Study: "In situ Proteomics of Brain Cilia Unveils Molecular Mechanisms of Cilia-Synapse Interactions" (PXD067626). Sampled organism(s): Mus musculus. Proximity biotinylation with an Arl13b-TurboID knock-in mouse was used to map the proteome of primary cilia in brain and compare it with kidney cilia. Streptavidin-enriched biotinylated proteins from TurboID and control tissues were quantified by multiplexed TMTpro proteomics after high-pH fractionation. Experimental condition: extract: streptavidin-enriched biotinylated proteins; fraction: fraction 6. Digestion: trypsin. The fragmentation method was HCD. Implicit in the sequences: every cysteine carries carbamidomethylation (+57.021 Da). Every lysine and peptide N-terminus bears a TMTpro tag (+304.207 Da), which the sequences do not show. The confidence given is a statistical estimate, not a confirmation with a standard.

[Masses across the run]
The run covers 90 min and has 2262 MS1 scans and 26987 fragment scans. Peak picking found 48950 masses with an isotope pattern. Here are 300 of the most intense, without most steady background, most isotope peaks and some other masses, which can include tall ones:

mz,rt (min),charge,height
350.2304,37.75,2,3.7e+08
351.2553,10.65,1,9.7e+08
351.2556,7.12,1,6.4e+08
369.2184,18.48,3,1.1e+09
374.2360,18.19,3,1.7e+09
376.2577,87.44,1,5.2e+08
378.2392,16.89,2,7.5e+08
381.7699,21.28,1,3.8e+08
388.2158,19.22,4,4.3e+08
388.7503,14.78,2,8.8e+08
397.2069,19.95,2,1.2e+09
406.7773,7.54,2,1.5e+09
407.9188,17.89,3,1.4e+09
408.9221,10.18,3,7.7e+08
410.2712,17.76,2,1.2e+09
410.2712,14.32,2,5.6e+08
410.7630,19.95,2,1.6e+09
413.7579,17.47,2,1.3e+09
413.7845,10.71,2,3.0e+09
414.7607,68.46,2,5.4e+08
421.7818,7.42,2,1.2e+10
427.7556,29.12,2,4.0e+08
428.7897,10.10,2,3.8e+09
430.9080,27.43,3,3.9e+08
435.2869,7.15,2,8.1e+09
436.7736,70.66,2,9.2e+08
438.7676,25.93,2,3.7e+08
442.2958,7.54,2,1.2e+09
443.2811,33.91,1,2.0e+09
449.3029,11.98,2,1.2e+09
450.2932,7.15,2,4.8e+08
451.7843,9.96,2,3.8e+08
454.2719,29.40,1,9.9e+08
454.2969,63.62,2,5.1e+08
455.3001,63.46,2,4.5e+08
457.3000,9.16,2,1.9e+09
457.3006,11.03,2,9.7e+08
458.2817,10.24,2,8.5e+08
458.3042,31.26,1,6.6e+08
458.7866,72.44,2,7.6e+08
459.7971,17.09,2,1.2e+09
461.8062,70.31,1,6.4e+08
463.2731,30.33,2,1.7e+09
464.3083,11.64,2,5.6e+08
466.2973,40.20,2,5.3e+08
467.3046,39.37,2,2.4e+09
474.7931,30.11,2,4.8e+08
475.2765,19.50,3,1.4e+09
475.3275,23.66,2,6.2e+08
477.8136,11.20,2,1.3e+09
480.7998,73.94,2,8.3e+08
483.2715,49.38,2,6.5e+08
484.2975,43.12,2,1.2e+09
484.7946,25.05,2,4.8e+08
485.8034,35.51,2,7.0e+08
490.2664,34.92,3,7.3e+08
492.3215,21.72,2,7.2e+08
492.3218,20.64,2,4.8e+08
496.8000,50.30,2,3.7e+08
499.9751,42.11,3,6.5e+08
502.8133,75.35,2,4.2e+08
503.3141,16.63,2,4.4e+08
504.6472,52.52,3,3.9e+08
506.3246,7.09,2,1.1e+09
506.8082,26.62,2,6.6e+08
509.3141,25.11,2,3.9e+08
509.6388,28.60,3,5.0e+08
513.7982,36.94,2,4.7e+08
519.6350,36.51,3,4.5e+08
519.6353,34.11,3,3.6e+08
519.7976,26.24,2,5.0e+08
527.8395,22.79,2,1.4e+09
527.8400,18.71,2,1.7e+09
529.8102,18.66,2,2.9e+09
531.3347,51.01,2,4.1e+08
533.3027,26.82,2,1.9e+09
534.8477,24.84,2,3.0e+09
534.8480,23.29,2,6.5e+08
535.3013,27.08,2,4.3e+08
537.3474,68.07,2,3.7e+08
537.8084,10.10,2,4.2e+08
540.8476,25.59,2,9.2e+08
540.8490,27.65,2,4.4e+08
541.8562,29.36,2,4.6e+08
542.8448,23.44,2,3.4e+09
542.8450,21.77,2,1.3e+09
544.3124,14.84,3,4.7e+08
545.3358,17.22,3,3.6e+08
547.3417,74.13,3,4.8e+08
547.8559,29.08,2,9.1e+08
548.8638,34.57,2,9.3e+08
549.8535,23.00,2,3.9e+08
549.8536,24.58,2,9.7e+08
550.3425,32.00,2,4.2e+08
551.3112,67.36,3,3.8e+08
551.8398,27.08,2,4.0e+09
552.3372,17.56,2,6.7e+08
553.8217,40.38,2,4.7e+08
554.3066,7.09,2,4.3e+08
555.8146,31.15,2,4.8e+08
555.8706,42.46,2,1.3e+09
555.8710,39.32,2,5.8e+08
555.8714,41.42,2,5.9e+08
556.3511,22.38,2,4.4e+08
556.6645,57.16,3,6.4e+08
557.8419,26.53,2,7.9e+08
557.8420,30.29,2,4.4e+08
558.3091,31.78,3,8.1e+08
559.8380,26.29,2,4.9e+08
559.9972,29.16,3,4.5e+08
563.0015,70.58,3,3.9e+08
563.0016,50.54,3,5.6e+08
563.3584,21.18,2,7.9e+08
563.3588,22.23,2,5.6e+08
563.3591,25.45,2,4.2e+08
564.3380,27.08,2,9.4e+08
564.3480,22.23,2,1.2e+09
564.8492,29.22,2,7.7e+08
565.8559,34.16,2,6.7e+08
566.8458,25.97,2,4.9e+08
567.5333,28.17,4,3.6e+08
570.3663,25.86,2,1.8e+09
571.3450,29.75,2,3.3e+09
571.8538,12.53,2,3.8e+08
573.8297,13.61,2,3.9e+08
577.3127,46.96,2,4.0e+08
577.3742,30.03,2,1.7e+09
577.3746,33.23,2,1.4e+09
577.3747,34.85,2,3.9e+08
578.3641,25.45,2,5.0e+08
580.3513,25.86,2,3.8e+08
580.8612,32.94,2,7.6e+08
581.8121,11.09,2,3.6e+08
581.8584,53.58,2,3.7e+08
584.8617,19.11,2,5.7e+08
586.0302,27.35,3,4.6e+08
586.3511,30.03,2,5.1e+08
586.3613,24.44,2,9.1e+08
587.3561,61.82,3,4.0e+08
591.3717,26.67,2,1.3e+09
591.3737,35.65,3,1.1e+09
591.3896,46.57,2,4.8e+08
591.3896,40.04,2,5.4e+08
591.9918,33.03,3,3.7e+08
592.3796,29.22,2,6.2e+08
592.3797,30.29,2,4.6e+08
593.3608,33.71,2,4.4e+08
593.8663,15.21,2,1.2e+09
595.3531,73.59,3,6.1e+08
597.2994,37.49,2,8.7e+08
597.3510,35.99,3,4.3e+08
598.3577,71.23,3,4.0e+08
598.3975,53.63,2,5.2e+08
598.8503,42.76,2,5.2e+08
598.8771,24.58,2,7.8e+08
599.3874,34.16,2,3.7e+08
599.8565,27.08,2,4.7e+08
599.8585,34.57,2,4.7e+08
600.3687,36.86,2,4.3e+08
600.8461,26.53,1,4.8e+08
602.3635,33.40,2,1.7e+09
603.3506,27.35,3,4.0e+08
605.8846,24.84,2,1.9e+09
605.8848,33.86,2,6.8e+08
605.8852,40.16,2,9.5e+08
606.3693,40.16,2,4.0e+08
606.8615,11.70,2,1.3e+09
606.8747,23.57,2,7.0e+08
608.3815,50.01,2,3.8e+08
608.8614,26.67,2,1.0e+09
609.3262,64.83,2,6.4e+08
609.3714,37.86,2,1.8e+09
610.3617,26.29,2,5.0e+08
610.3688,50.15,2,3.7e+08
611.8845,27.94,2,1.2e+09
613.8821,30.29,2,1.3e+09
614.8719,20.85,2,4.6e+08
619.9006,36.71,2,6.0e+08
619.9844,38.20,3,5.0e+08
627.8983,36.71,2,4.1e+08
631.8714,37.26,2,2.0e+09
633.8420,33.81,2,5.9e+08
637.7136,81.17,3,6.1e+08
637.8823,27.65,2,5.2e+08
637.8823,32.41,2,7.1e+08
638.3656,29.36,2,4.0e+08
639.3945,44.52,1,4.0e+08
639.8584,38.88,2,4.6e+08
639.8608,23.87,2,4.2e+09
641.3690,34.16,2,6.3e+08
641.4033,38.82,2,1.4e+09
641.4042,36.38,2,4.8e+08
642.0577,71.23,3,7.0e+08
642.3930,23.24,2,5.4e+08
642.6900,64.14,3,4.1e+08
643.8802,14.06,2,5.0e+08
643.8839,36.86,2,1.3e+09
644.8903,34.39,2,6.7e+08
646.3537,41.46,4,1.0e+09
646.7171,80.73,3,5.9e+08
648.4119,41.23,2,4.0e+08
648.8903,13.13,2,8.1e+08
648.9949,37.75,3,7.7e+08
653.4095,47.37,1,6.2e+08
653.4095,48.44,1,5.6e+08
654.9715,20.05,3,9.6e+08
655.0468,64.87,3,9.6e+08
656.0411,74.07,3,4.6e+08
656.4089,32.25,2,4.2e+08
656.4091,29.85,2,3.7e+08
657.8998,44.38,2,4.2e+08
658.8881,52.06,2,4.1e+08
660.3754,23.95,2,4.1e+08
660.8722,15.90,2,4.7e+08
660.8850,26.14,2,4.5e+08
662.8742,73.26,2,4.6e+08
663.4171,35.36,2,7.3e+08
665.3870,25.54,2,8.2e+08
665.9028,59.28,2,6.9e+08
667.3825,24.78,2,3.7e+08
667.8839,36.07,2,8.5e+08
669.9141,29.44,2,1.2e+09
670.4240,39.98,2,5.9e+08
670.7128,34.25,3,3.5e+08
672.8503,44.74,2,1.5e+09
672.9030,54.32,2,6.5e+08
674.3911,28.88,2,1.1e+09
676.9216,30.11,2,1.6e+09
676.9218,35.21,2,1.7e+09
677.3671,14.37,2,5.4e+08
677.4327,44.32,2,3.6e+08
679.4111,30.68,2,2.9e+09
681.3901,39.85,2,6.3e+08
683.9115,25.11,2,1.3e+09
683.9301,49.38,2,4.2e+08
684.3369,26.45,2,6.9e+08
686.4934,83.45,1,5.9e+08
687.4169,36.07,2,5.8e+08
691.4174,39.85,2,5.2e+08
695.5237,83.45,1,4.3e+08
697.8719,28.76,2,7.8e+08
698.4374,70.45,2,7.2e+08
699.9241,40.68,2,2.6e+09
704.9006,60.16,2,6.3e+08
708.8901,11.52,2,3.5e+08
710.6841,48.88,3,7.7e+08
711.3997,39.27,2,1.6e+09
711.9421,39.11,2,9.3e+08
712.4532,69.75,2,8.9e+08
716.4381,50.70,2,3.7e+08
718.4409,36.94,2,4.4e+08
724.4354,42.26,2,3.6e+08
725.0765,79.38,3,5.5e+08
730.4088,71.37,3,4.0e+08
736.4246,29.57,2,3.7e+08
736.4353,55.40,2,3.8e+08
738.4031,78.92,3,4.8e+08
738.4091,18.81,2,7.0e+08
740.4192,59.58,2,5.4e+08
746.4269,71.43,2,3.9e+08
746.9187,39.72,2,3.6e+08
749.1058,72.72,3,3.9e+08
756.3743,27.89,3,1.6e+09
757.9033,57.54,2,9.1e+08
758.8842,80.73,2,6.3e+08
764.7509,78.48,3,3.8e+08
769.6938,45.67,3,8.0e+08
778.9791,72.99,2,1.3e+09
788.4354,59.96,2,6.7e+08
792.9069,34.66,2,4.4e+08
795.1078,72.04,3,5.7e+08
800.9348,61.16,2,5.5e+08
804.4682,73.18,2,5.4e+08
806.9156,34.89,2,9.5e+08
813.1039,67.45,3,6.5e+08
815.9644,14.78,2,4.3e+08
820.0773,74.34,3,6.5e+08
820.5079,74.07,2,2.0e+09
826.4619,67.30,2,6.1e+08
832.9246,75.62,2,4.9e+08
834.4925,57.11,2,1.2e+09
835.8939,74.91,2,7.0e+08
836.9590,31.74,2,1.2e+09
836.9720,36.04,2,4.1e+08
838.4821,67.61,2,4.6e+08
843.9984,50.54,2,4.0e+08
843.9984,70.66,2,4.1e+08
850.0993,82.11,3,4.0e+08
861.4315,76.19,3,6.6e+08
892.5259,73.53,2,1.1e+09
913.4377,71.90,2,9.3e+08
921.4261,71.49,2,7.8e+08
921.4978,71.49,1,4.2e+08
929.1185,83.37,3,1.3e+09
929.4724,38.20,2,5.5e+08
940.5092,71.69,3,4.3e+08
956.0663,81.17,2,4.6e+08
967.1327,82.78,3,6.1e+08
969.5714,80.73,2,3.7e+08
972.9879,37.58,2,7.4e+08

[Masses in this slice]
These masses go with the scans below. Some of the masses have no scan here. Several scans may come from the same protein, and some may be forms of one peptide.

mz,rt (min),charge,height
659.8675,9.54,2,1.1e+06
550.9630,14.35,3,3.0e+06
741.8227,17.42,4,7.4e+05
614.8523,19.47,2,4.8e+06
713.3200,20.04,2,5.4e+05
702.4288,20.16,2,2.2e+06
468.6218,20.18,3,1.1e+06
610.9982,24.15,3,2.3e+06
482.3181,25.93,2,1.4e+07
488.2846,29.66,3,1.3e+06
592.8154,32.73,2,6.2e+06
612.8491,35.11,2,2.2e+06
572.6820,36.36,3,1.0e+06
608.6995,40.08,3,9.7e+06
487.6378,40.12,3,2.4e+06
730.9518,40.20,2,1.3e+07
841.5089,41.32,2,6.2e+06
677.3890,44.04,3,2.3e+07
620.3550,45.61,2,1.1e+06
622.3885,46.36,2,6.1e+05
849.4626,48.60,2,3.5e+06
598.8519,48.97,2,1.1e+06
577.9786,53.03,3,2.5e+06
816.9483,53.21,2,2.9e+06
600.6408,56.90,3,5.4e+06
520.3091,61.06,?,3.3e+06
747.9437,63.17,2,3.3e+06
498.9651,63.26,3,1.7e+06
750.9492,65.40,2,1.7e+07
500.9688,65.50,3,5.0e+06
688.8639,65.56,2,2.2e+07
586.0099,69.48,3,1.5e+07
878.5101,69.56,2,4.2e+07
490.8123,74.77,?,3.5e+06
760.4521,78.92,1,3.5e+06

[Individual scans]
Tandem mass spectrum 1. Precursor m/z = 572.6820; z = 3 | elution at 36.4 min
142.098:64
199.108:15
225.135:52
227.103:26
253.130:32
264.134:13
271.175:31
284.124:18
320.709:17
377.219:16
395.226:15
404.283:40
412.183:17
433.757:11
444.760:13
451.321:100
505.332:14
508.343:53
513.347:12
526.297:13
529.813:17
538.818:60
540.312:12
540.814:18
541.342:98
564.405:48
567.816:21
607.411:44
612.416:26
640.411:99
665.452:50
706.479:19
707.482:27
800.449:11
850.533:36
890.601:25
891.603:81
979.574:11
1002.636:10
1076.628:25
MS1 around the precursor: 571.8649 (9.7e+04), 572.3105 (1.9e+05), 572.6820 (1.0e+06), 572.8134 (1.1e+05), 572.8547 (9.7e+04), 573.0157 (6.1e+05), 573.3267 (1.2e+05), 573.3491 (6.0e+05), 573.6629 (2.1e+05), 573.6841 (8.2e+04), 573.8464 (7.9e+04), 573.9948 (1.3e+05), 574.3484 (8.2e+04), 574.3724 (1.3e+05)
Identified fragments:
y(1)	451.32
y(2)	564.41
y(3)	665.45
y(5)	850.53
y(6)	979.57
y(7)	1076.63
y(7) 2+	538.82
b(1)	404.28
b(2)	541.34
b(2) 2+	271.18
b(3)	640.41
b(3) 2+	320.71
b(5) 2+	433.76
b(7) 2+	526.30
y(7)-H2O 2+	529.81
b(8)-H2O 2+	567.82
a(2)	513.35
a(3)	612.42
internal PE-CO	199.11
internal PE	227.10
internal PEG	284.12
internal PEGQ	412.18
Possible sequences:
1) VHVPEGQTIK (99%)
From: G protein-coupled receptor kinase 6 (Grk6, O70293)

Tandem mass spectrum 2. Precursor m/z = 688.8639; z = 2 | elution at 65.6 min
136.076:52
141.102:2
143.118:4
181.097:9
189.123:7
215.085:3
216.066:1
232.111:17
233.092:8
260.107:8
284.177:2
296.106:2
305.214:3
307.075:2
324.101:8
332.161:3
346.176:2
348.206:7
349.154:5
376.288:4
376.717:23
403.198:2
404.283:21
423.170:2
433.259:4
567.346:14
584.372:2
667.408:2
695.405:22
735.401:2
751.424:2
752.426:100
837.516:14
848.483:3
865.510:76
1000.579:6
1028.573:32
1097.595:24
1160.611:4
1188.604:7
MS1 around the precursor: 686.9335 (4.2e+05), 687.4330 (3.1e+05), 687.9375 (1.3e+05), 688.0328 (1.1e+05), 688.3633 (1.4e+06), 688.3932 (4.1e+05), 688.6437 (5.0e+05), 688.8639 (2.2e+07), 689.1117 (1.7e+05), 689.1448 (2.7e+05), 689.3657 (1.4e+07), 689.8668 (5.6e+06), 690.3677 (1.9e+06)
Identified fragments:
y(2)	189.12
y(3)	349.15
b(1)	404.28
b(2)	567.35
b(3)	695.41
b(4)	752.43
b(5)	865.51
b(6)	1028.57
b(7)	1188.60
b(4)-NH3	735.40
b(5)-NH3	848.48
a(1)	376.29
a(3)	667.41
a(5)	837.52
a(6)	1000.58
a(7)	1160.61
internal CV-CO	232.11
internal CV	260.11
internal YC-CO	296.11
internal YC	324.10
internal YCV	423.17
imm Y	136.08
cleaved tag	305.21
Possible sequences:
1) VYQGLYCVA (99%)
From: 26S proteasome non-ATPase regulatory subunit 6 (Psmd6, Q99JI4)

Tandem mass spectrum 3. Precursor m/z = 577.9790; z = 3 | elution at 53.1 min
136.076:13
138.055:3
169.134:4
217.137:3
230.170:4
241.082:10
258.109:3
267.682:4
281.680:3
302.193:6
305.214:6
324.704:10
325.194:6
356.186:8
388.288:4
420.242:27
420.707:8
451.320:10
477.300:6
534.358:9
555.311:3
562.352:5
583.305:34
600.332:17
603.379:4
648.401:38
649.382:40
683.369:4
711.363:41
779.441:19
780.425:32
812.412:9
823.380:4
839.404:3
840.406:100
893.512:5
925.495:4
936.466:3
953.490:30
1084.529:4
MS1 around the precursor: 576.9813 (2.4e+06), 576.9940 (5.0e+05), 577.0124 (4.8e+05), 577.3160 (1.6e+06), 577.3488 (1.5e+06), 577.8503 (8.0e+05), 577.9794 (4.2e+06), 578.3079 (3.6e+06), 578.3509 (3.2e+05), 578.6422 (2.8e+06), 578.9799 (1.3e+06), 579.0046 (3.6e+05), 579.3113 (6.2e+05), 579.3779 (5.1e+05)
Identified fragments:
y(1)	451.32
y(2)	534.36
y(2) 2+	267.68
y(3)	648.40
y(3) 2+	324.70
y(4)	779.44
b(1)	420.24
b(2)	583.31
b(3)	711.36
b(4)	840.41
b(5)	953.49
b(6)	1084.53
b(4)-NH3	823.38
b(5)-NH3	936.47
a(2)	555.31
a(3)	683.37
a(4)	812.41
a(5)	925.50
internal QE	258.11
imm Y	136.08
cleaved tag	305.21
Possible sequences:
1) DYQELMNT[-18.0106]K (90%)
From: Keratin, type II cytoskeletal 1 (KRT1, P04264, Homo sapiens) (or a close relative), a common contaminant

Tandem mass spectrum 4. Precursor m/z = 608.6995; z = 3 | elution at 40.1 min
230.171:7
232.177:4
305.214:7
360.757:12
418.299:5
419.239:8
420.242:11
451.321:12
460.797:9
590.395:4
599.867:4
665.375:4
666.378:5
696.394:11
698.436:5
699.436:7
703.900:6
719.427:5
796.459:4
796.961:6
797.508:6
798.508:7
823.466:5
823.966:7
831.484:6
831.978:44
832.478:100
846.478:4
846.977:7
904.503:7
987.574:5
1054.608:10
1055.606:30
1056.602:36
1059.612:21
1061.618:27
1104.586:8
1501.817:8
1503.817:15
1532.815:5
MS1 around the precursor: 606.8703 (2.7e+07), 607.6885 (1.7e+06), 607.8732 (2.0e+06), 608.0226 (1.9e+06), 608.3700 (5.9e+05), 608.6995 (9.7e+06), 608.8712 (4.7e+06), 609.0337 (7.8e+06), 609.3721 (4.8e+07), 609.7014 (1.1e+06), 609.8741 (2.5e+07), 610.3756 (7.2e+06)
Identified fragments:
y(1)	451.32
y(3) 2+	360.76
y(5) 2+	460.80
y(9) 2+	703.90
b(1)	418.30
b(5)	904.50
b(7)	1104.59
y(2)-NH3	590.40
cleaved tag	305.21
Possible sequences:
1) LQQTEAELRK (90%)
From: Valine--tRNA ligase (Vars1, Q9Z1Q9)

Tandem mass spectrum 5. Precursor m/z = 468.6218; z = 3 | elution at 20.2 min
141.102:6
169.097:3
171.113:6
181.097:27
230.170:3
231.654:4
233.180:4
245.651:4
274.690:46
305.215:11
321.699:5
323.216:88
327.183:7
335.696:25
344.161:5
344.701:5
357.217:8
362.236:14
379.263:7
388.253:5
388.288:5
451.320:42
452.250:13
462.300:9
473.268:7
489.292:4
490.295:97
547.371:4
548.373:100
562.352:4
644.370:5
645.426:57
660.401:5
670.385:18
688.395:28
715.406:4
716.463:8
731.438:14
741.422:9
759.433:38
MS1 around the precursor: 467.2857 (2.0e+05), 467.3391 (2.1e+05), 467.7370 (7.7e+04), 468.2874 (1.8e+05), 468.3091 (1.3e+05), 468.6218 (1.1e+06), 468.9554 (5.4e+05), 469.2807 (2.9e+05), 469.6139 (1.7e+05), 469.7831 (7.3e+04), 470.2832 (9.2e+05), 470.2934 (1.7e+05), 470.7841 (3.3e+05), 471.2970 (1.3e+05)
Identified fragments:
y(1)	451.32
y(2)	548.37
y(2) 2+	274.69
y(3)	645.43
y(3) 2+	323.22
y(4)	716.46
b(1)	362.24
b(2)	490.30
b(4)	688.40
b(5)	759.43
b(2)-NH3	473.27
b(4)-H2O	670.39
b(5)-H2O	741.42
a(2)	462.30
a(4)	660.40
a(5)	731.44
internal AP-CO	141.10
internal AP	169.10
cleaved tag	305.22
Possible sequences:
1) GQPTAPPK (99%)
From: G protein-coupled receptor kinase 6 (Grk6, O70293)

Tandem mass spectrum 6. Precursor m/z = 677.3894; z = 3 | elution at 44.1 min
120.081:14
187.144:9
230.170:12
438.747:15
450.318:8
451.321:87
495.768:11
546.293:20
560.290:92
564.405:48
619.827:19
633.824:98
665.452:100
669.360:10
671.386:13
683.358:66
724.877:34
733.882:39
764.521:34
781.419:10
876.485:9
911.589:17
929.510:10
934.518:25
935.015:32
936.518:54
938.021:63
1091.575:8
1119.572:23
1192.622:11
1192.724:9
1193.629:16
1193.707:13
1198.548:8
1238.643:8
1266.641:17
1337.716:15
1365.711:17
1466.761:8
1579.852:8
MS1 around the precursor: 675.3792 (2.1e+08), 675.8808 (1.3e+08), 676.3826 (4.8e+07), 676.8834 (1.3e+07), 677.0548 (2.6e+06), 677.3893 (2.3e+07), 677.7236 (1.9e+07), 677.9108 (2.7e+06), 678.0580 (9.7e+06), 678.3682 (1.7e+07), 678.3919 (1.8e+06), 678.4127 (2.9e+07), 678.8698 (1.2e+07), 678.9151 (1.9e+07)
Identified fragments:
y(1)	451.32
y(2)	564.41
y(3)	665.45
y(4)	764.52
y(5)	911.59
b(5)	876.49
b(5) 2+	438.75
b(6) 2+	495.77
b(7)	1119.57
b(7) 2+	560.29
b(8)	1266.64
b(8) 2+	633.82
b(9)	1365.71
b(9) 2+	683.36
b(10)	1466.76
b(10) 2+	733.88
b(11)	1579.85
b(10)-H2O 2+	724.88
b(11)-H2O 2+	781.42
a(7)	1091.58
a(8)	1238.64
a(9)	1337.72
precursor-H2O 3+	671.39
imm F	120.08
Possible sequences:
1) RTNAENEFVTIK (99%)
From: Keratin, type II cytoskeletal 1 (KRT1, P04264, Homo sapiens) (or a close relative), a common contaminant

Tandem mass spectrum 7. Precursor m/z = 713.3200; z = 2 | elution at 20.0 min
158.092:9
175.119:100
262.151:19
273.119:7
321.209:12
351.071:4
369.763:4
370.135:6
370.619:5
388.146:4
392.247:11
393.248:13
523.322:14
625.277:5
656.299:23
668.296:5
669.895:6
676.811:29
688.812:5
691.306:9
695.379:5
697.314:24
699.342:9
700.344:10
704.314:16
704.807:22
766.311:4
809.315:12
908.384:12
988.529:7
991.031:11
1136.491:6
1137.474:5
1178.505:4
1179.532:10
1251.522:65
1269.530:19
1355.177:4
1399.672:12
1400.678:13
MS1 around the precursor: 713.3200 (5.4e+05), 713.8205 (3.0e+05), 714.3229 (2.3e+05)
Identified fragments: -
Possible sequences: no peptide assigned

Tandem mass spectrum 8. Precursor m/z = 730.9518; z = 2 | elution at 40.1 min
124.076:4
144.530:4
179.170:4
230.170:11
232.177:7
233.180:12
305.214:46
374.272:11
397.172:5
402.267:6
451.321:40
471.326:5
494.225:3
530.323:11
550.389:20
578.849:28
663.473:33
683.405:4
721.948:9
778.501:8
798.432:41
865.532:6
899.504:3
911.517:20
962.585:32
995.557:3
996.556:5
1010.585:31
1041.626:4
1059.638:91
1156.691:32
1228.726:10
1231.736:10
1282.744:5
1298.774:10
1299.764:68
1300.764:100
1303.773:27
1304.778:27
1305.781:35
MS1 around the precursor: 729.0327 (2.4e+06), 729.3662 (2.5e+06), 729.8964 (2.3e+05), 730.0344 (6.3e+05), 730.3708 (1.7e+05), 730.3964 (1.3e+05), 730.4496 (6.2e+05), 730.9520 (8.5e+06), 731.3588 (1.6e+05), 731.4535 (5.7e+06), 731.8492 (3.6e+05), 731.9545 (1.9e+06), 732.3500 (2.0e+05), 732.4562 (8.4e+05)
Identified fragments:
y(1)	451.32
y(2)	550.39
y(3)	663.47
y(4)	778.50
y(5)	865.53
y(6)	962.59
y(7)	1059.64
y(7) 2+	530.32
b(1)	402.27
b(4)	683.41
b(5)	798.43
b(6)	911.52
b(7)	1010.59
y(7)-H2O	1041.63
a(1)	374.27
a(2)	471.33
precursor-H2O 2+	721.95
internal PPSD	397.17
cleaved tag	305.21
Possible sequences:
1) PPPSDIVK (99%)
From: Engulfment and cell motility protein 2 (Elmo2, Q8BHL5) (or a close relative)

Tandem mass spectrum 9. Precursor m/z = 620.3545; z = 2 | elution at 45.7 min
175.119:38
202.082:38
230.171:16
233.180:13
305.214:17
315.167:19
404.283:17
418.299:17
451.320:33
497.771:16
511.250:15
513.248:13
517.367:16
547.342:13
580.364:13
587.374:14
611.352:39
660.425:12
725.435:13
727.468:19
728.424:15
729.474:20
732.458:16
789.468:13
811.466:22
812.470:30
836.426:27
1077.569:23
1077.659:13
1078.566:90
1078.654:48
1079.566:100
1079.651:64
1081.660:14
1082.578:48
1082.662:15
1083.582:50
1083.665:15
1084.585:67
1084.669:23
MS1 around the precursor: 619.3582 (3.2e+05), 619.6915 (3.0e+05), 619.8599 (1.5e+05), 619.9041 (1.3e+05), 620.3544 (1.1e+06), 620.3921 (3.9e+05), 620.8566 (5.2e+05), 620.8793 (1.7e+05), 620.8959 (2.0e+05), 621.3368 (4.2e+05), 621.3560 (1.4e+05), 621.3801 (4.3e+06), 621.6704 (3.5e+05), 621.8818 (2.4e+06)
Identified fragments:
y(1)	175.12
y(7)	836.43
b(1)	404.28
b(2)	517.37
b(4)	732.46
precursor-H2O 2+	611.35
cleaved tag	305.21
Possible sequences:
1) VLSQFGER (90%)
From: Nischarin (Nisch, Q80TM9)

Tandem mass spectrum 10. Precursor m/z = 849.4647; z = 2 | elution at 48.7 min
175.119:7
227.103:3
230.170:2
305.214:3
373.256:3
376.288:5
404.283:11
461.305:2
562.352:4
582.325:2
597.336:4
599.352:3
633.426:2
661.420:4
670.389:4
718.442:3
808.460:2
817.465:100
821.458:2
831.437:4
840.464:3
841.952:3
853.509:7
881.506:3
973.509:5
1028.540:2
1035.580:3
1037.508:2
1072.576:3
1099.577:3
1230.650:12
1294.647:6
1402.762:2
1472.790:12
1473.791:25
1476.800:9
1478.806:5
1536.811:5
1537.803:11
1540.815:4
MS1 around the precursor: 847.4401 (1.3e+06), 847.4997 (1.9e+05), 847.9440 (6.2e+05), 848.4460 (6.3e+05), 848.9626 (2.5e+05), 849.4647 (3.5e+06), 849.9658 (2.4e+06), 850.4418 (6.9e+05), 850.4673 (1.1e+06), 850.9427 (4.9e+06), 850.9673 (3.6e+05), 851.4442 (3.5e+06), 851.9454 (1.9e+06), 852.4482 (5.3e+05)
Identified fragments:
y(1)	175.12
y(3)	373.26
y(5)	599.35
y(6)	670.39
y(9)	1037.51
y(12)	1294.65
b(1)	404.28
b(2)	461.31
b(3)	562.35
b(4)	661.42
b(5)	718.44
b(6)	881.51
b(7)	1028.54
b(8)	1099.58
y(5)-NH3	582.33
y(9)-CH4SO	973.51
y(10)-CH4SO	1072.58
y(12)-CH4SO	1230.65
b(8)-CH4SO	1035.58
a(1)	376.29
a(4)	633.43
a(6)	853.51
precursor-CH4SO 2+	817.47
precursor-H2O 2+	840.46
cleaved tag	305.21
Possible sequences:
1) VGTVGYM[+15.9949]APEVVR (99%)
From: G protein-coupled receptor kinase 6 (Grk6, O70293)

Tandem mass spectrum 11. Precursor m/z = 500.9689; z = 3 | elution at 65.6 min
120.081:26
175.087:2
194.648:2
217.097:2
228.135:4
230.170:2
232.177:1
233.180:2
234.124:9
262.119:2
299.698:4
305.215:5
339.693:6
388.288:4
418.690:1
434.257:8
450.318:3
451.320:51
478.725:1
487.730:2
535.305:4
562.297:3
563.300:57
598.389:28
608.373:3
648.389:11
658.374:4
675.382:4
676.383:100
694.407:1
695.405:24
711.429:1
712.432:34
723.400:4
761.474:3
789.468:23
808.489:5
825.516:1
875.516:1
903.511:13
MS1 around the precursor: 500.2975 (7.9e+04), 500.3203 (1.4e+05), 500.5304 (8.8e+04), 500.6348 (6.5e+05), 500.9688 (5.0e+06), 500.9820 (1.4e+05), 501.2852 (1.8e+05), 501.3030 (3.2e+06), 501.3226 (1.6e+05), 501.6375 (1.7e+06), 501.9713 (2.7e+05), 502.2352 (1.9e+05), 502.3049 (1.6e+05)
Identified fragments:
y(1)	451.32
y(2)	598.39
y(2) 2+	299.70
y(3)	712.43
y(4)	825.52
b(1)	434.26
b(2)	563.30
b(3)	676.38
b(4)	789.47
b(5)	903.51
y(3)-NH3	695.41
y(4)-NH3	808.49
b(3)-H2O	658.37
a(2)	535.31
a(3)	648.39
a(4)	761.47
a(5)	875.52
internal IN	228.14
internal NF-CO	234.12
internal NF	262.12
imm F	120.08
cleaved tag	305.22
Possible sequences:
1) EELINFK (99%)
From: Sorting nexin-5 (Snx5, Q9D8U8)

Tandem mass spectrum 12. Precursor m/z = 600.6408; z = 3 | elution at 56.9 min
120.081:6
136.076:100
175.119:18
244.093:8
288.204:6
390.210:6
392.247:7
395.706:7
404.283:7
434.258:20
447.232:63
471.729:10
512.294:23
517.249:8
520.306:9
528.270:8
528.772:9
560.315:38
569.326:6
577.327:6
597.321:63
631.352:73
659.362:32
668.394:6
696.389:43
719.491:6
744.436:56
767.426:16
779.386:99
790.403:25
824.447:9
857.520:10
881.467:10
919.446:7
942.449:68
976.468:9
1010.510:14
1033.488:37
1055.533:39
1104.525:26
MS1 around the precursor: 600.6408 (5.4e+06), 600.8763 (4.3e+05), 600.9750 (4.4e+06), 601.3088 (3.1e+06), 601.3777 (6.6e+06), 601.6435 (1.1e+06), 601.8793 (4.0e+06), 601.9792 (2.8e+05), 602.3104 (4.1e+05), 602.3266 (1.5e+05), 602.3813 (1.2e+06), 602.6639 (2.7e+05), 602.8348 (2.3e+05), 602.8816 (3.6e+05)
Identified fragments: -
Possible sequences: none found

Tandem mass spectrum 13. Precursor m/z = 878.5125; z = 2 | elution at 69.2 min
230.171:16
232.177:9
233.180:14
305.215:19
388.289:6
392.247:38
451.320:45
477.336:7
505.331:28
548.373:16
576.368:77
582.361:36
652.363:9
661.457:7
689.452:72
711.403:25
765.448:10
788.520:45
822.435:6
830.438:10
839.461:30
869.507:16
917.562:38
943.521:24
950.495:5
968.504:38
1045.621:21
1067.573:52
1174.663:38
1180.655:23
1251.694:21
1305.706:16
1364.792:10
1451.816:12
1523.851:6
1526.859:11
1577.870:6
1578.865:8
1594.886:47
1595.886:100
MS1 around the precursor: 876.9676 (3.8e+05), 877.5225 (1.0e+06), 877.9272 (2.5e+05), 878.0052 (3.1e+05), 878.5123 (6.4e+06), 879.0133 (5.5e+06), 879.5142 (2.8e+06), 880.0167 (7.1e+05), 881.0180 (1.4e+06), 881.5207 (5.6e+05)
Identified fragments:
y(1)	451.32
y(2)	582.36
y(3)	711.40
y(4)	839.46
y(5)	968.50
y(6)	1067.57
y(7)	1180.66
y(8)	1251.69
b(1)	392.25
b(2)	505.33
b(3)	576.37
b(4)	689.45
b(5)	788.52
b(6)	917.56
b(7)	1045.62
b(8)	1174.66
b(9)	1305.71
y(4)-NH3	822.44
y(5)-H2O	950.50
a(2)	477.34
a(3)	548.37
a(4)	661.46
precursor-H2O 2+	869.51
cleaved tag	305.22
Possible sequences:
1) SLAIVEQEMK (99%)
From: 26S proteasome non-ATPase regulatory subunit 6 (Psmd6, Q99JI4)

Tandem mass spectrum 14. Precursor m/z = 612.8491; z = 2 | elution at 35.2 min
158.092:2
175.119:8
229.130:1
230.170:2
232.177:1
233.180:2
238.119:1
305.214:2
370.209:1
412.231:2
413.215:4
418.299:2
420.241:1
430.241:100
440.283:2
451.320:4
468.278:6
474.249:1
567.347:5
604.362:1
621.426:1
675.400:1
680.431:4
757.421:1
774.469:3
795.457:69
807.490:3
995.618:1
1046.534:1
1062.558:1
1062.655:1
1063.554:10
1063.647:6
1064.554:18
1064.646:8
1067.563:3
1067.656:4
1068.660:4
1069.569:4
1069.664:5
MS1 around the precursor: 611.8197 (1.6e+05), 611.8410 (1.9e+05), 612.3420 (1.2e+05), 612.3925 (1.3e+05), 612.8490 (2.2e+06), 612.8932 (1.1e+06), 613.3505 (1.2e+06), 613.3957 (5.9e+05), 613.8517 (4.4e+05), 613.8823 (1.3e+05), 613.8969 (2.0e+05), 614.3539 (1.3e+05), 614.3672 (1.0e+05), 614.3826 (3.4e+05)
Identified fragments:
y(1)	175.12
y(4)	430.24
y(7)	757.42
b(1)	468.28
b(2)	567.35
b(3)	680.43
b(4)	795.46
y(1)-NH3	158.09
y(2)-NH3	229.13
y(4)-H2O	412.23
y(4)-NH3	413.22
y(7)-H2O 2+	370.21
a(1)	440.28
cleaved tag	305.21
Possible sequences:
1) YVLDPSAR (99%)
From: Valine--tRNA ligase (Vars1, Q9Z1Q9)

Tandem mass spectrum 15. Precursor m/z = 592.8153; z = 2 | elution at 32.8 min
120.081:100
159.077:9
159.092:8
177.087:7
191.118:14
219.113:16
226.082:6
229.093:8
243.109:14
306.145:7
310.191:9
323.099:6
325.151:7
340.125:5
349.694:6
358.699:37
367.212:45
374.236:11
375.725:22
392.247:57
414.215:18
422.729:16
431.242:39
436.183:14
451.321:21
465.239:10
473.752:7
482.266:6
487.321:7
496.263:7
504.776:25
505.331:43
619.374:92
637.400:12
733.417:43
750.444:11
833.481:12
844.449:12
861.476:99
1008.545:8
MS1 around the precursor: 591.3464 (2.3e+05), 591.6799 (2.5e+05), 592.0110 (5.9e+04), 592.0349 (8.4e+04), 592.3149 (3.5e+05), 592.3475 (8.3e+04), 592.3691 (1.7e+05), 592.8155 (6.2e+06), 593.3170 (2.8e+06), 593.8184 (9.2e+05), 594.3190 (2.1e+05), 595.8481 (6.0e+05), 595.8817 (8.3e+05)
Identified fragments:
y(2)	177.09
b(1)	392.25
b(2)	505.33
b(3)	619.37
b(4)	733.42
b(5)	861.48
b(6)	1008.55
y(2)-H2O	159.08
y(3)-H2O	306.15
b(2)-H2O	487.32
b(5)-NH3	844.45
a(5)	833.48
internal FA-CO	191.12
internal FA	219.11
internal NN	229.09
internal NQ	243.11
imm F	120.08
Possible sequences:
1) SLNNQFAS (99%)
From: Keratin, type II cytoskeletal 1 (KRT1, P04264, Homo sapiens) (or a close relative), a common contaminant

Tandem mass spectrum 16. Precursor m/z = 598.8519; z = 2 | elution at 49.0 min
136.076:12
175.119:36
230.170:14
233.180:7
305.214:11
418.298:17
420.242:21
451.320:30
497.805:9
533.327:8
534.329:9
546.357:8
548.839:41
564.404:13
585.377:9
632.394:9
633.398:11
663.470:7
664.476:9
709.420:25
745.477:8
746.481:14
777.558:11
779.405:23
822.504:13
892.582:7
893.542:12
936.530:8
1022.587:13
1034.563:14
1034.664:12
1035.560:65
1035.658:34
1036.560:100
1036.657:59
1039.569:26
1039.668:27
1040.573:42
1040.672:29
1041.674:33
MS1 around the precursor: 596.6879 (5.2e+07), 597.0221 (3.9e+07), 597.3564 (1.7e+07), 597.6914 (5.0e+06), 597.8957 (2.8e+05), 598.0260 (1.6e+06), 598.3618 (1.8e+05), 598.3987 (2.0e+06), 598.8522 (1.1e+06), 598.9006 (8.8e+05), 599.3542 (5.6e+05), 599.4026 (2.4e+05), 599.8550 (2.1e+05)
Identified fragments:
y(1)	175.12
y(7)	779.41
b(1)	418.30
b(3)	546.36
b(4)	709.42
b(5)	822.50
b(6)	893.54
b(7)	1022.59
imm Y	136.08
cleaved tag	305.21
Possible sequences:
1) IGAYLAER (98%)
From: Protein EFR3 homolog A (Efr3a, Q8BG67)

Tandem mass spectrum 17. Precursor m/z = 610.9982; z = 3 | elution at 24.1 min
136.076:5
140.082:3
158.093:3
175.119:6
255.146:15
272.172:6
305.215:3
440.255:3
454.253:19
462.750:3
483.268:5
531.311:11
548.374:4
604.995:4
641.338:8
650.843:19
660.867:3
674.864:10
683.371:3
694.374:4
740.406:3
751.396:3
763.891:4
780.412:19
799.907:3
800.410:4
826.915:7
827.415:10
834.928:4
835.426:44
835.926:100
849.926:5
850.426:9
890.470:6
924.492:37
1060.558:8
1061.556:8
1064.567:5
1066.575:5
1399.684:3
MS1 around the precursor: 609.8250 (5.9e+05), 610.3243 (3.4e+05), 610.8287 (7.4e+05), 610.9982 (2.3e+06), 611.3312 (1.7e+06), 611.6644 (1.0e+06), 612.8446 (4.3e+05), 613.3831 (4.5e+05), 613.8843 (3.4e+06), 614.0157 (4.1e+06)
Identified fragments:
y(1)	175.12
y(2)	272.17
y(4)	483.27
y(6)	641.34
y(7)	740.41
y(9)	924.49
y(9) 2+	462.75
y(12) 2+	650.84
b(2)	531.31
b(3)	694.37
b(4)	751.40
b(5) 2+	454.25
b(10) 2+	674.86
b(12) 2+	780.41
y(1)-NH3	158.09
y(2)-NH3	255.15
b(5)-NH3	890.47
precursor-H2O 3+	605.00
imm Y	136.08
cleaved tag	305.22
Possible sequences:
1) PEYGRPSVSAPNPR (99%)
From: Valine--tRNA ligase (Vars1, Q9Z1Q9)

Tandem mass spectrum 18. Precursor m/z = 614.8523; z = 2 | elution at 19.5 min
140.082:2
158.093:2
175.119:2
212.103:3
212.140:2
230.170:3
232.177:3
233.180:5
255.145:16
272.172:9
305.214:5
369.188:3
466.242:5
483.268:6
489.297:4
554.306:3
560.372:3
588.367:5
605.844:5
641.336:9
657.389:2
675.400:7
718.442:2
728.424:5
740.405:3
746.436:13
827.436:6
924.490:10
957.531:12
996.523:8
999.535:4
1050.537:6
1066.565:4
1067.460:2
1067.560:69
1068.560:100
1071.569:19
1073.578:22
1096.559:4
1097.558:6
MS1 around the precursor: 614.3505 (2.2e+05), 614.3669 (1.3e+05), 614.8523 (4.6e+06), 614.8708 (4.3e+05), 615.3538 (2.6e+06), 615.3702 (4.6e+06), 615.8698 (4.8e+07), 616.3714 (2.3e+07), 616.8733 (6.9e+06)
Relative to scan 17, the neutral mass is about 602.28 Da lighter. Recurring here: that scan's y(1), y(2), y(4), y(6) and y(7).
Identified fragments:
y(1)	175.12
y(2)	272.17
y(4)	483.27
y(5)	554.31
y(6)	641.34
y(7)	740.41
y(8)	827.44
b(2)	489.30
b(3)	588.37
b(4)	675.40
b(5)	746.44
b(7)	957.53
y(1)-NH3	158.09
y(2)-NH3	255.15
y(3)-NH3	369.19
y(4)-NH3	466.24
b(4)-H2O	657.39
b(5)-H2O	728.42
a(3)	560.37
a(5)	718.44
precursor-H2O 2+	605.84
cleaved tag	305.21
Possible sequences:
1) PSVSAPNPR (99%)
From: Valine--tRNA ligase (Vars1, Q9Z1Q9)

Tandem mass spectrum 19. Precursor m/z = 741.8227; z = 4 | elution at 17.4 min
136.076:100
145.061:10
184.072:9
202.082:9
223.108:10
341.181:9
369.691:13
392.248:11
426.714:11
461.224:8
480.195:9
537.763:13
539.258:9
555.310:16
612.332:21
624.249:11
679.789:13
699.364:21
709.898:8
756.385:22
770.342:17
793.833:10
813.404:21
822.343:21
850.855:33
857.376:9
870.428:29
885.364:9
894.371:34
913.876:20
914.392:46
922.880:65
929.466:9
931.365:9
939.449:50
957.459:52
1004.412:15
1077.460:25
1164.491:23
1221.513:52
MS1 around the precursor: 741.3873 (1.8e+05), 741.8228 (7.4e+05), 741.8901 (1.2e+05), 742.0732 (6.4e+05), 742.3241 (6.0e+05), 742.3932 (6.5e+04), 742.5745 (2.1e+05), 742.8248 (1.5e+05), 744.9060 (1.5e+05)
Identified fragments:
y(5)	539.26
y(8)	770.34
y(9)	857.38
y(10)	914.39
y(11)	1077.46
y(12)	1164.49
y(13)	1221.51
y(14) 2+	679.79
y(18) 2+	793.83
y(19) 2+	822.34
y(20) 2+	850.86
y(21) 2+	894.37
y(22) 2+	922.88
y(23) 2+	1004.41
b(1)	392.25
b(2)	555.31
b(3)	612.33
b(4)	699.36
b(5)	756.39
b(6)	813.40
b(7)	870.43
b(8)	957.46
y(21)-H2O 2+	885.36
y(22)-H2O 2+	913.88
b(8)-H2O	939.45
a(8)	929.47
internal GS	145.06
internal GSG-H2O	184.07
internal GSG	202.08
imm Y	136.08
Possible sequences:
1) SYGSGGGSYGSGGGGGGHGSYGSGSSSGGYR (99%)
From: Keratin, type II cytoskeletal 1 (KRT1, P04264, Homo sapiens) (or a close relative), a common contaminant

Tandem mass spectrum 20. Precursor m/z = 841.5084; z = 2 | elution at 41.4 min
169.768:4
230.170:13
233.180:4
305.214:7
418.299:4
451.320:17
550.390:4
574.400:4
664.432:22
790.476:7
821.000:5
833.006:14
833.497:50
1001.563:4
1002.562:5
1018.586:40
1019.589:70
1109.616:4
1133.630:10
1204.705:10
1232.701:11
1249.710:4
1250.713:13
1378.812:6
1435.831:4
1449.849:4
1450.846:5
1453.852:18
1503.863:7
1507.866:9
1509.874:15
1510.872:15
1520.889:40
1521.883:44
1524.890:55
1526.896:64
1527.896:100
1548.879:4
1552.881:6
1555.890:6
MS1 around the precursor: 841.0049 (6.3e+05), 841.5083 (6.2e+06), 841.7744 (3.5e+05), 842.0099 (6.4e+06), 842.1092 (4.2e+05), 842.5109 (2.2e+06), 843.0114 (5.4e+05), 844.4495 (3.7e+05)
Identified fragments:
y(1)	451.32
y(2)	550.39
y(3)	664.43
b(1)	418.30
b(2)	574.40
b(4)	790.48
b(6)	1018.59
b(6)-NH3	1001.56
cleaved tag	305.21
Possible sequences:
1) LRSEIDNVK (99%)
From: Keratin, type II cytoskeletal 1 (KRT1, P04264, Homo sapiens) (or a close relative), a common contaminant

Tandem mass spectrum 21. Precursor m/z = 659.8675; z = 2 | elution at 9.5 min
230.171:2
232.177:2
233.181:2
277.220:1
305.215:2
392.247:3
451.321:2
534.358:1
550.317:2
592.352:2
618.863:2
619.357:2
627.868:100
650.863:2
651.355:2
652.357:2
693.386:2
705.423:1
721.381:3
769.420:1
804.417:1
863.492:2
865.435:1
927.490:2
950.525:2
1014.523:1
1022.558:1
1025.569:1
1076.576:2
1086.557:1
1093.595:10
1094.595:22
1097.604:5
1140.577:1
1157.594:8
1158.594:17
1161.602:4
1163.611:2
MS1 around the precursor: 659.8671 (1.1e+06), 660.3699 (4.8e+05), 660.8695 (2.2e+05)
Identified fragments:
y(1)	451.32
y(6)	927.49
b(1)	392.25
y(2)-H2O	534.36
precursor-H2O 2+	650.86
precursor-NH3 2+	651.36
cleaved tag	305.22
Possible sequences:
1) SGSACTK (85%)
From: G-protein-signaling modulator 2 (Gpsm2, Q8VDU0)

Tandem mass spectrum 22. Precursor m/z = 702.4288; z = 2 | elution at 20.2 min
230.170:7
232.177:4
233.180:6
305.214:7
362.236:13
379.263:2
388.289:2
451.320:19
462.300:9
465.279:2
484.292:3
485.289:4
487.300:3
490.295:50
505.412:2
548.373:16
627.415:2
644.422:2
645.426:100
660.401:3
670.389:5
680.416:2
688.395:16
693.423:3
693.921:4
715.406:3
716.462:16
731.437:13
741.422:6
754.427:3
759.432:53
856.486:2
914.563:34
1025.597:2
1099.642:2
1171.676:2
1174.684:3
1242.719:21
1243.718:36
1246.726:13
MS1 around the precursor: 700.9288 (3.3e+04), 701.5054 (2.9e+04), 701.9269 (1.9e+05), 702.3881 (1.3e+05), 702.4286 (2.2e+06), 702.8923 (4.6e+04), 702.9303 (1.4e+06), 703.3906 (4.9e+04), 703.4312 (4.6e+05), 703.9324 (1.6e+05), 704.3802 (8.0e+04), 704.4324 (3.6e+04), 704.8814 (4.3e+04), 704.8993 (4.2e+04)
The same neutral mass as scan 5, at another charge and at about the same time. The peaks in common include scan 5's b(1), b(2), b(4), b(5), y(1), y(2), y(3) and y(4).
Identified fragments:
y(1)	451.32
y(2)	548.37
y(3)	645.43
y(4)	716.46
y(6)	914.56
b(1)	362.24
b(2)	490.30
b(4)	688.40
b(5)	759.43
b(6)	856.49
y(3)-H2O	627.42
y(7)-NH3	1025.60
b(4)-H2O	670.39
b(5)-H2O	741.42
a(2)	462.30
a(4)	660.40
a(5)	731.44
precursor-H2O 2+	693.42
precursor-NH3 2+	693.92
cleaved tag	305.21
Possible sequences:
1) GQPTAPPK (99%)
From: G protein-coupled receptor kinase 6 (Grk6, O70293)

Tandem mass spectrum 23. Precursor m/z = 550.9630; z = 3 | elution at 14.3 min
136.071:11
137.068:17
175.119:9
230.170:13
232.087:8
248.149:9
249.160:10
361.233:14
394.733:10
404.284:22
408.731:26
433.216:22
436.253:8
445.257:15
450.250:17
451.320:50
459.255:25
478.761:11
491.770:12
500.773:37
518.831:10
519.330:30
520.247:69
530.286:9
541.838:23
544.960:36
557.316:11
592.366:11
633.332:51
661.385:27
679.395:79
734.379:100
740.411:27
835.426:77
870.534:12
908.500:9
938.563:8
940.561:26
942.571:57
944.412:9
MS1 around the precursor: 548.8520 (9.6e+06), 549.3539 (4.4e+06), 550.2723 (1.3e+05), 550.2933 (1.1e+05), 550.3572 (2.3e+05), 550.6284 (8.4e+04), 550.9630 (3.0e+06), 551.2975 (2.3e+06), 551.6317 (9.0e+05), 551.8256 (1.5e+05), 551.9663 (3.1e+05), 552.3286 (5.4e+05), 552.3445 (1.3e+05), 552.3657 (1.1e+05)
Identified fragments:
y(1)	175.12
y(5)	433.22
y(6)	520.25
y(7)	633.33
y(8)	734.38
y(9)	835.43
b(1)	404.28
b(3)	592.37
b(4)	679.40
b(5) 2+	408.73
b(6) 2+	459.26
b(4)-H2O	661.39
b(6)-H2O 2+	450.25
b(7)-H2O 2+	500.77
b(8)-H2O 2+	557.32
precursor-H2O 3+	544.96
Possible sequences:
1) VSTSHTTISGGGSR (99%)
From: Keratin, type II cytoskeletal 1 (KRT1, P04264, Homo sapiens) (or a close relative), a common contaminant

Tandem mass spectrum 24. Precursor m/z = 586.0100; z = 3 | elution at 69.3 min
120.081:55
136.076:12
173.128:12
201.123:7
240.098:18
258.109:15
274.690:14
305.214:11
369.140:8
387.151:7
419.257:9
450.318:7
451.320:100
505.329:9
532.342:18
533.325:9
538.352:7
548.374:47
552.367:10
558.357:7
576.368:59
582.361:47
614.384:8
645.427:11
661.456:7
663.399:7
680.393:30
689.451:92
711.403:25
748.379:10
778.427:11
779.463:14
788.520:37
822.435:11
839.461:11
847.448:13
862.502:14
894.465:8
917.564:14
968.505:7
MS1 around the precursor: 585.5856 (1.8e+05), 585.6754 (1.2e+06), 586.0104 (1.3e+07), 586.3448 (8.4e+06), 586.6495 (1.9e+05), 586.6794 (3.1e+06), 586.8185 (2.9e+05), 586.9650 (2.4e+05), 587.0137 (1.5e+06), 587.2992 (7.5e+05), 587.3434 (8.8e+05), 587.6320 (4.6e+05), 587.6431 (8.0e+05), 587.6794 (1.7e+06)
The same neutral mass as scan 13, in a different charge state and at about the same time. Recurring here: scan 13's b(4), b(5), b(6), y(1), y(2), y(3), y(4) and y(5).
Identified fragments:
y(1)	451.32
y(2)	582.36
y(3)	711.40
y(4)	839.46
y(5)	968.51
b(2)	505.33
b(3)	576.37
b(4)	689.45
b(5)	788.52
b(6)	917.56
y(4)-NH3	822.44
b(3)-H2O	558.36
a(3)	548.37
a(4)	661.46
internal EQ-H2O	240.10
internal EQ	258.11
internal EQE-H2O	369.14
internal EQE	387.15
cleaved tag	305.21
Possible sequences:
1) SLAIVEQEMK (99%)
From: 26S proteasome non-ATPase regulatory subunit 6 (Psmd6, Q99JI4)

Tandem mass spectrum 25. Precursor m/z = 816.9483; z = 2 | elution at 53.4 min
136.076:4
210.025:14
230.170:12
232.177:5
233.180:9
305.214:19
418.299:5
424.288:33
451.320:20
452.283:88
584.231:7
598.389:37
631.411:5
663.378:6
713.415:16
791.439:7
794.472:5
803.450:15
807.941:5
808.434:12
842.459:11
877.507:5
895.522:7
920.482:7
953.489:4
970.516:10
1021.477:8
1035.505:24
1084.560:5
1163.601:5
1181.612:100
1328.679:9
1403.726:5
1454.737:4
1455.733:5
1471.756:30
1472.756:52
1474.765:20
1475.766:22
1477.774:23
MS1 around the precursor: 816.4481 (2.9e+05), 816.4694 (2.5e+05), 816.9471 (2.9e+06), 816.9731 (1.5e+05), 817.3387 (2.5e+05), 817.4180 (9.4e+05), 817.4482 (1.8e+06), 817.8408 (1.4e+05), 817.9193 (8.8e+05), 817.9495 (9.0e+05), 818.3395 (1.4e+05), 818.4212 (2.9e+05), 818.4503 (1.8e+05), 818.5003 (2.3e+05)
Identified fragments:
y(1)	451.32
y(2)	598.39
y(3)	713.42
y(4)	842.46
y(5)	970.52
y(6)	1084.56
y(7)	1181.61
b(1)	452.28
b(3)	663.38
b(4)	791.44
b(5)	920.48
b(6)	1035.51
y(5)-NH3	953.49
y(7)-H2O	1163.60
a(1)	424.29
precursor-H2O 2+	807.94
precursor-NH3 2+	808.43
internal PNQED	584.23
cleaved tag	305.21
Possible sequences:
1) FPNQEDFK (99%)
From: 2-methoxy-6-polyprenyl-1,4-benzoquinol methylase, mitochondrial (Coq5, Q9CXI0)

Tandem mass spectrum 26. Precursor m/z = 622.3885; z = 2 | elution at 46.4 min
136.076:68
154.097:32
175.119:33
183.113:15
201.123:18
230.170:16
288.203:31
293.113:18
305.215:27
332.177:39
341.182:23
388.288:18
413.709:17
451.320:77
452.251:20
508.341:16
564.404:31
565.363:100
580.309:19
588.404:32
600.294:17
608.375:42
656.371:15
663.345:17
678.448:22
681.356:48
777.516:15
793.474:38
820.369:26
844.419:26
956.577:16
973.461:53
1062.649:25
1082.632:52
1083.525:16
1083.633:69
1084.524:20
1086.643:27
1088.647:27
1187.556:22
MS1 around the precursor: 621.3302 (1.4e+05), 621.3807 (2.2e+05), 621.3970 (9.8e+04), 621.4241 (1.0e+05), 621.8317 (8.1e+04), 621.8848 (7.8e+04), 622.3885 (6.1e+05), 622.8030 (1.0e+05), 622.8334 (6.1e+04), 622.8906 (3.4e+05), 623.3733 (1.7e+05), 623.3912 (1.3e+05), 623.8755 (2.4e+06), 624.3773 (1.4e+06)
Identified fragments:
y(1)	175.12
y(2)	288.20
y(6)	656.37
b(3)	588.40
b(7)	956.58
cleaved tag	305.22
Possible sequences:
1) ALVPAAEIR (40%)
From: Protein HID1 (Hid1, Q8R1F6), if the peptide is right

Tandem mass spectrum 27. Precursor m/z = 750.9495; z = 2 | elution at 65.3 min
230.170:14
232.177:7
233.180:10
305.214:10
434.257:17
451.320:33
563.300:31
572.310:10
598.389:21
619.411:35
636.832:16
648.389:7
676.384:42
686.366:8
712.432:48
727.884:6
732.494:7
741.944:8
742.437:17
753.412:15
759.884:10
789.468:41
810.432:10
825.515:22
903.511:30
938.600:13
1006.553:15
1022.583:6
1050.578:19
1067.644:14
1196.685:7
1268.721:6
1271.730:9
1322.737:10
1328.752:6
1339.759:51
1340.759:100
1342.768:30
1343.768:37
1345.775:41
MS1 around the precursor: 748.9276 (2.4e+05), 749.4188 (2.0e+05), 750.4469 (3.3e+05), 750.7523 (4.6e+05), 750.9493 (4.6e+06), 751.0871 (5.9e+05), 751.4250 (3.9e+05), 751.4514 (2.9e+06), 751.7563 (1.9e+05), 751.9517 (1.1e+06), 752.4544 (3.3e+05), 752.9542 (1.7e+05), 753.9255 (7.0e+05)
Same neutral mass as scan 11, at another charge and at about the same time. Shared peaks include that scan's b(2), b(3), b(4), b(5), y(1), y(2), y(3) and y(4).
Identified fragments:
y(1)	451.32
y(2)	598.39
y(3)	712.43
y(4)	825.52
y(5)	938.60
y(6)	1067.64
b(1)	434.26
b(2)	563.30
b(3)	676.38
b(4)	789.47
b(5)	903.51
b(6)	1050.58
a(3)	648.39
a(6)	1022.58
precursor-H2O 2+	741.94
precursor-NH3 2+	742.44
cleaved tag	305.21
Possible sequences:
1) EELINFK (99%)
From: Sorting nexin-5 (Snx5, Q9D8U8)

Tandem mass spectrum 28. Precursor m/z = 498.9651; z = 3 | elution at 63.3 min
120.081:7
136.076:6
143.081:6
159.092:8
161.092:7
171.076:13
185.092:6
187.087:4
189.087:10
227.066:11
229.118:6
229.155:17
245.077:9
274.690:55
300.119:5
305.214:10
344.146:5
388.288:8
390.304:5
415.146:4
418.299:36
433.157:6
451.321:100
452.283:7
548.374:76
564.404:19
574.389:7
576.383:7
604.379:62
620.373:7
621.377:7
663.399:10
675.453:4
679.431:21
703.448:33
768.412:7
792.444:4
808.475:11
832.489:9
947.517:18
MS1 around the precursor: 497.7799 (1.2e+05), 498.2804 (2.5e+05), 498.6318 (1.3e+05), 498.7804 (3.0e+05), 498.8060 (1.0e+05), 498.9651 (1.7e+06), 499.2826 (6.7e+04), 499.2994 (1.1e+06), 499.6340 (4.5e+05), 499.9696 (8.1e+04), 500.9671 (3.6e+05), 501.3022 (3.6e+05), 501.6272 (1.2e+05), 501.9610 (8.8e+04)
Identified fragments:
y(1)	451.32
y(2)	548.37
y(2) 2+	274.69
y(3)	663.40
y(4)	792.44
b(1)	418.30
b(2)	604.38
b(3)	703.45
b(4)	832.49
b(5)	947.52
a(1)	390.30
a(2)	576.38
a(3)	675.45
internal ED-H2O	227.07
internal VE	229.12
internal ED	245.08
internal VED	344.15
imm W	159.09
cleaved tag	305.21
Possible sequences:
1) LWVEDPK (99%)
From: Serine/threonine-protein kinase WNK2 (Wnk2, Q3UH66) (or a close relative)

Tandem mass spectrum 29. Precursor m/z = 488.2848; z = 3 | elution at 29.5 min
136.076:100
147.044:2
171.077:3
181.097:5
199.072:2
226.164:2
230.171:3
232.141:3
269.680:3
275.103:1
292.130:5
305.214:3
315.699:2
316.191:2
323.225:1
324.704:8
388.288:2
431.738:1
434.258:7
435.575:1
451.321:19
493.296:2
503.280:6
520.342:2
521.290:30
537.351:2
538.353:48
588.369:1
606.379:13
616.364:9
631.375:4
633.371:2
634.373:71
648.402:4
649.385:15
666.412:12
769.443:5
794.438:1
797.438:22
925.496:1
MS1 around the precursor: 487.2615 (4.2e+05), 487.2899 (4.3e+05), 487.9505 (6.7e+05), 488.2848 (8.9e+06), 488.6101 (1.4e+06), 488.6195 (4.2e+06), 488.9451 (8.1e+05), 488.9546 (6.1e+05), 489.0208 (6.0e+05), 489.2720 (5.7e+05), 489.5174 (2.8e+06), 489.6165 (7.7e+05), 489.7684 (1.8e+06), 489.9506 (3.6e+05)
Identified fragments:
y(1)	451.32
y(1) 2+	226.16
y(2)	538.35
y(2) 2+	269.68
y(3)	666.41
b(1)	434.26
b(2)	521.29
b(3)	634.37
b(4)	797.44
b(5)	925.50
y(2)-H2O	520.34
y(3)-H2O	648.40
y(3)-NH3	649.39
y(3)-H2O 2+	324.70
b(2)-H2O	503.28
b(3)-H2O	616.36
a(2)	493.30
a(3)	606.38
a(4)	769.44
internal YQ	292.13
imm Y	136.08
cleaved tag	305.21
Possible sequences:
1) ESLYQSK (99%)
From: Keratin, type II cytoskeletal 1 (KRT1, P04264, Homo sapiens) (or a close relative), a common contaminant

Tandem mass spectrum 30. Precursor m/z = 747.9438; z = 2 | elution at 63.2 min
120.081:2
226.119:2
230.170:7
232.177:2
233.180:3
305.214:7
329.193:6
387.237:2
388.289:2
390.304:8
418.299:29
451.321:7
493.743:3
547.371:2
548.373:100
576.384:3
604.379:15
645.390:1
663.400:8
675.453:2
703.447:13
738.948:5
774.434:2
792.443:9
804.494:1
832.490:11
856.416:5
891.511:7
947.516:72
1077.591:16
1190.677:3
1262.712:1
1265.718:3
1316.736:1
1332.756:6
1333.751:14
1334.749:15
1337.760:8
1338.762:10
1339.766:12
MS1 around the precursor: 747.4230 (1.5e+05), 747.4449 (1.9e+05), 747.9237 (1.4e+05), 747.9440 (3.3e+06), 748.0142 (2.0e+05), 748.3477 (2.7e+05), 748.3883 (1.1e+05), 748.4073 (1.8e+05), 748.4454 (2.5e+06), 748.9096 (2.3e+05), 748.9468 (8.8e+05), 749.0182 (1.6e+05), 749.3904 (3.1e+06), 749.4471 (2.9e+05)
The same neutral mass as scan 28, in a different charge state and at about the same time. Shared peaks include that scan's b(2), b(3), b(4), b(5), y(1), y(2), y(3) and y(4).
Identified fragments:
y(1)	451.32
y(2)	548.37
y(3)	663.40
y(4)	792.44
y(5)	891.51
y(6)	1077.59
b(1)	418.30
b(2)	604.38
b(3)	703.45
b(4)	832.49
b(5)	947.52
y(3)-H2O	645.39
y(4)-H2O	774.43
a(1)	390.30
a(2)	576.38
a(3)	675.45
a(4)	804.49
cleaved tag	305.21
Possible sequences:
1) LWVEDPK (99%)
From: Serine/threonine-protein kinase WNK2 (Wnk2, Q3UH66) (or a close relative)

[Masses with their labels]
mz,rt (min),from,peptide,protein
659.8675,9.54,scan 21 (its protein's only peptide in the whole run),SGSACTK,Gpsm2 (rests on one peptide)
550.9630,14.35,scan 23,VSTSHTTISGGGSR,"KRT1 of Homo sapiens (or a close relative), a contaminant"
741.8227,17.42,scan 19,SYGSGGGSYGSGGGGGGHGSYGSGSSSGGYR,"KRT1 of Homo sapiens (or a close relative), a contaminant"
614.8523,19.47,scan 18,PSVSAPNPR,Vars1
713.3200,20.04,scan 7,not assigned,-
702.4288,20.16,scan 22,GQPTAPPK,Grk6
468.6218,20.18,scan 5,GQPTAPPK,Grk6
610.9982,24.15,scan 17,PEYGRPSVSAPNPR,Vars1
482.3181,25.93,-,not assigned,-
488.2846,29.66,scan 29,ESLYQSK,"KRT1 of Homo sapiens (or a close relative), a contaminant"
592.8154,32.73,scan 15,SLNNQFAS,"KRT1 of Homo sapiens (or a close relative), a contaminant"
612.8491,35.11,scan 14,YVLDPSAR,Vars1
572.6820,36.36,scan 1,VHVPEGQTIK,Grk6
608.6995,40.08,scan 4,LQQTEAELRK,Vars1
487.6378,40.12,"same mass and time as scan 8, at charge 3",PPPSDIVK,Elmo2 (or a close relative)
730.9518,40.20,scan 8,PPPSDIVK,Elmo2 (or a close relative)
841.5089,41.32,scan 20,LRSEIDNVK,"KRT1 of Homo sapiens (or a close relative), a contaminant"
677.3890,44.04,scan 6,RTNAENEFVTIK,"KRT1 of Homo sapiens (or a close relative), a contaminant"
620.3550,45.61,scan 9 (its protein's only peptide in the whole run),VLSQFGER,Nisch (rests on one peptide)
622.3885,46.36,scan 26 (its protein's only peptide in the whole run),ALVPAAEIR (only a guess),"Hid1, if the peptide is right (rests on one peptide)"
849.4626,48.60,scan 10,VGTVGYM[+15.9949]APEVVR,Grk6
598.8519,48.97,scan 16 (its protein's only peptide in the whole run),IGAYLAER,Efr3a (rests on one peptide)
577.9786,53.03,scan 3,DYQELMNT[-18.0106]K,"KRT1 of Homo sapiens (or a close relative), a contaminant"
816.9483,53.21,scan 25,FPNQEDFK,Coq5
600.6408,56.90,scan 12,not assigned,-
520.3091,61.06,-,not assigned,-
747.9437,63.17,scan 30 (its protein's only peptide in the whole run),LWVEDPK,Wnk2 (or a close relative) (rests on one peptide)
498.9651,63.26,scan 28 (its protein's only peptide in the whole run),LWVEDPK,Wnk2 (or a close relative) (rests on one peptide)
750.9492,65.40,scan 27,EELINFK,Snx5
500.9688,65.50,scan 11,EELINFK,Snx5
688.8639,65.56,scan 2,VYQGLYCVA,Psmd6
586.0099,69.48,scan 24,SLAIVEQEMK,Psmd6
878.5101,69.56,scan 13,SLAIVEQEMK,Psmd6
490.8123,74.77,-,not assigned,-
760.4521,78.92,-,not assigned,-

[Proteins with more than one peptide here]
- Scans 1, 5, 10 and 22: 3 peptides of G protein-coupled receptor kinase 6 (Grk6, O70293). These scans cover residues 334-343, 346-358 and 541-548 of its 576 residues.
- Scans 2, 13 and 24: 2 peptides of 26S proteasome non-ATPase regulatory subunit 6 (Psmd6, Q99JI4). These scans cover residues 182-190 and 274-283 of its 389 residues.
- Scans 3, 6, 15, 19, 20, 23 and 29: 7 peptides of Keratin, type II cytoskeletal 1 (KRT1, P04264, Homo sapiens), a common contaminant. These scans cover residues 186-193, 277-288, 370-376, 408-416, 464-472, 505-518 and 558-588 of its 644 residues.
- Scans 4, 14, 17 and 18: 4 peptides of Valine--tRNA ligase (Vars1, Q9Z1Q9). These scans cover residues 174-181, 320-333 and 1242-1251 of its 1263 residues.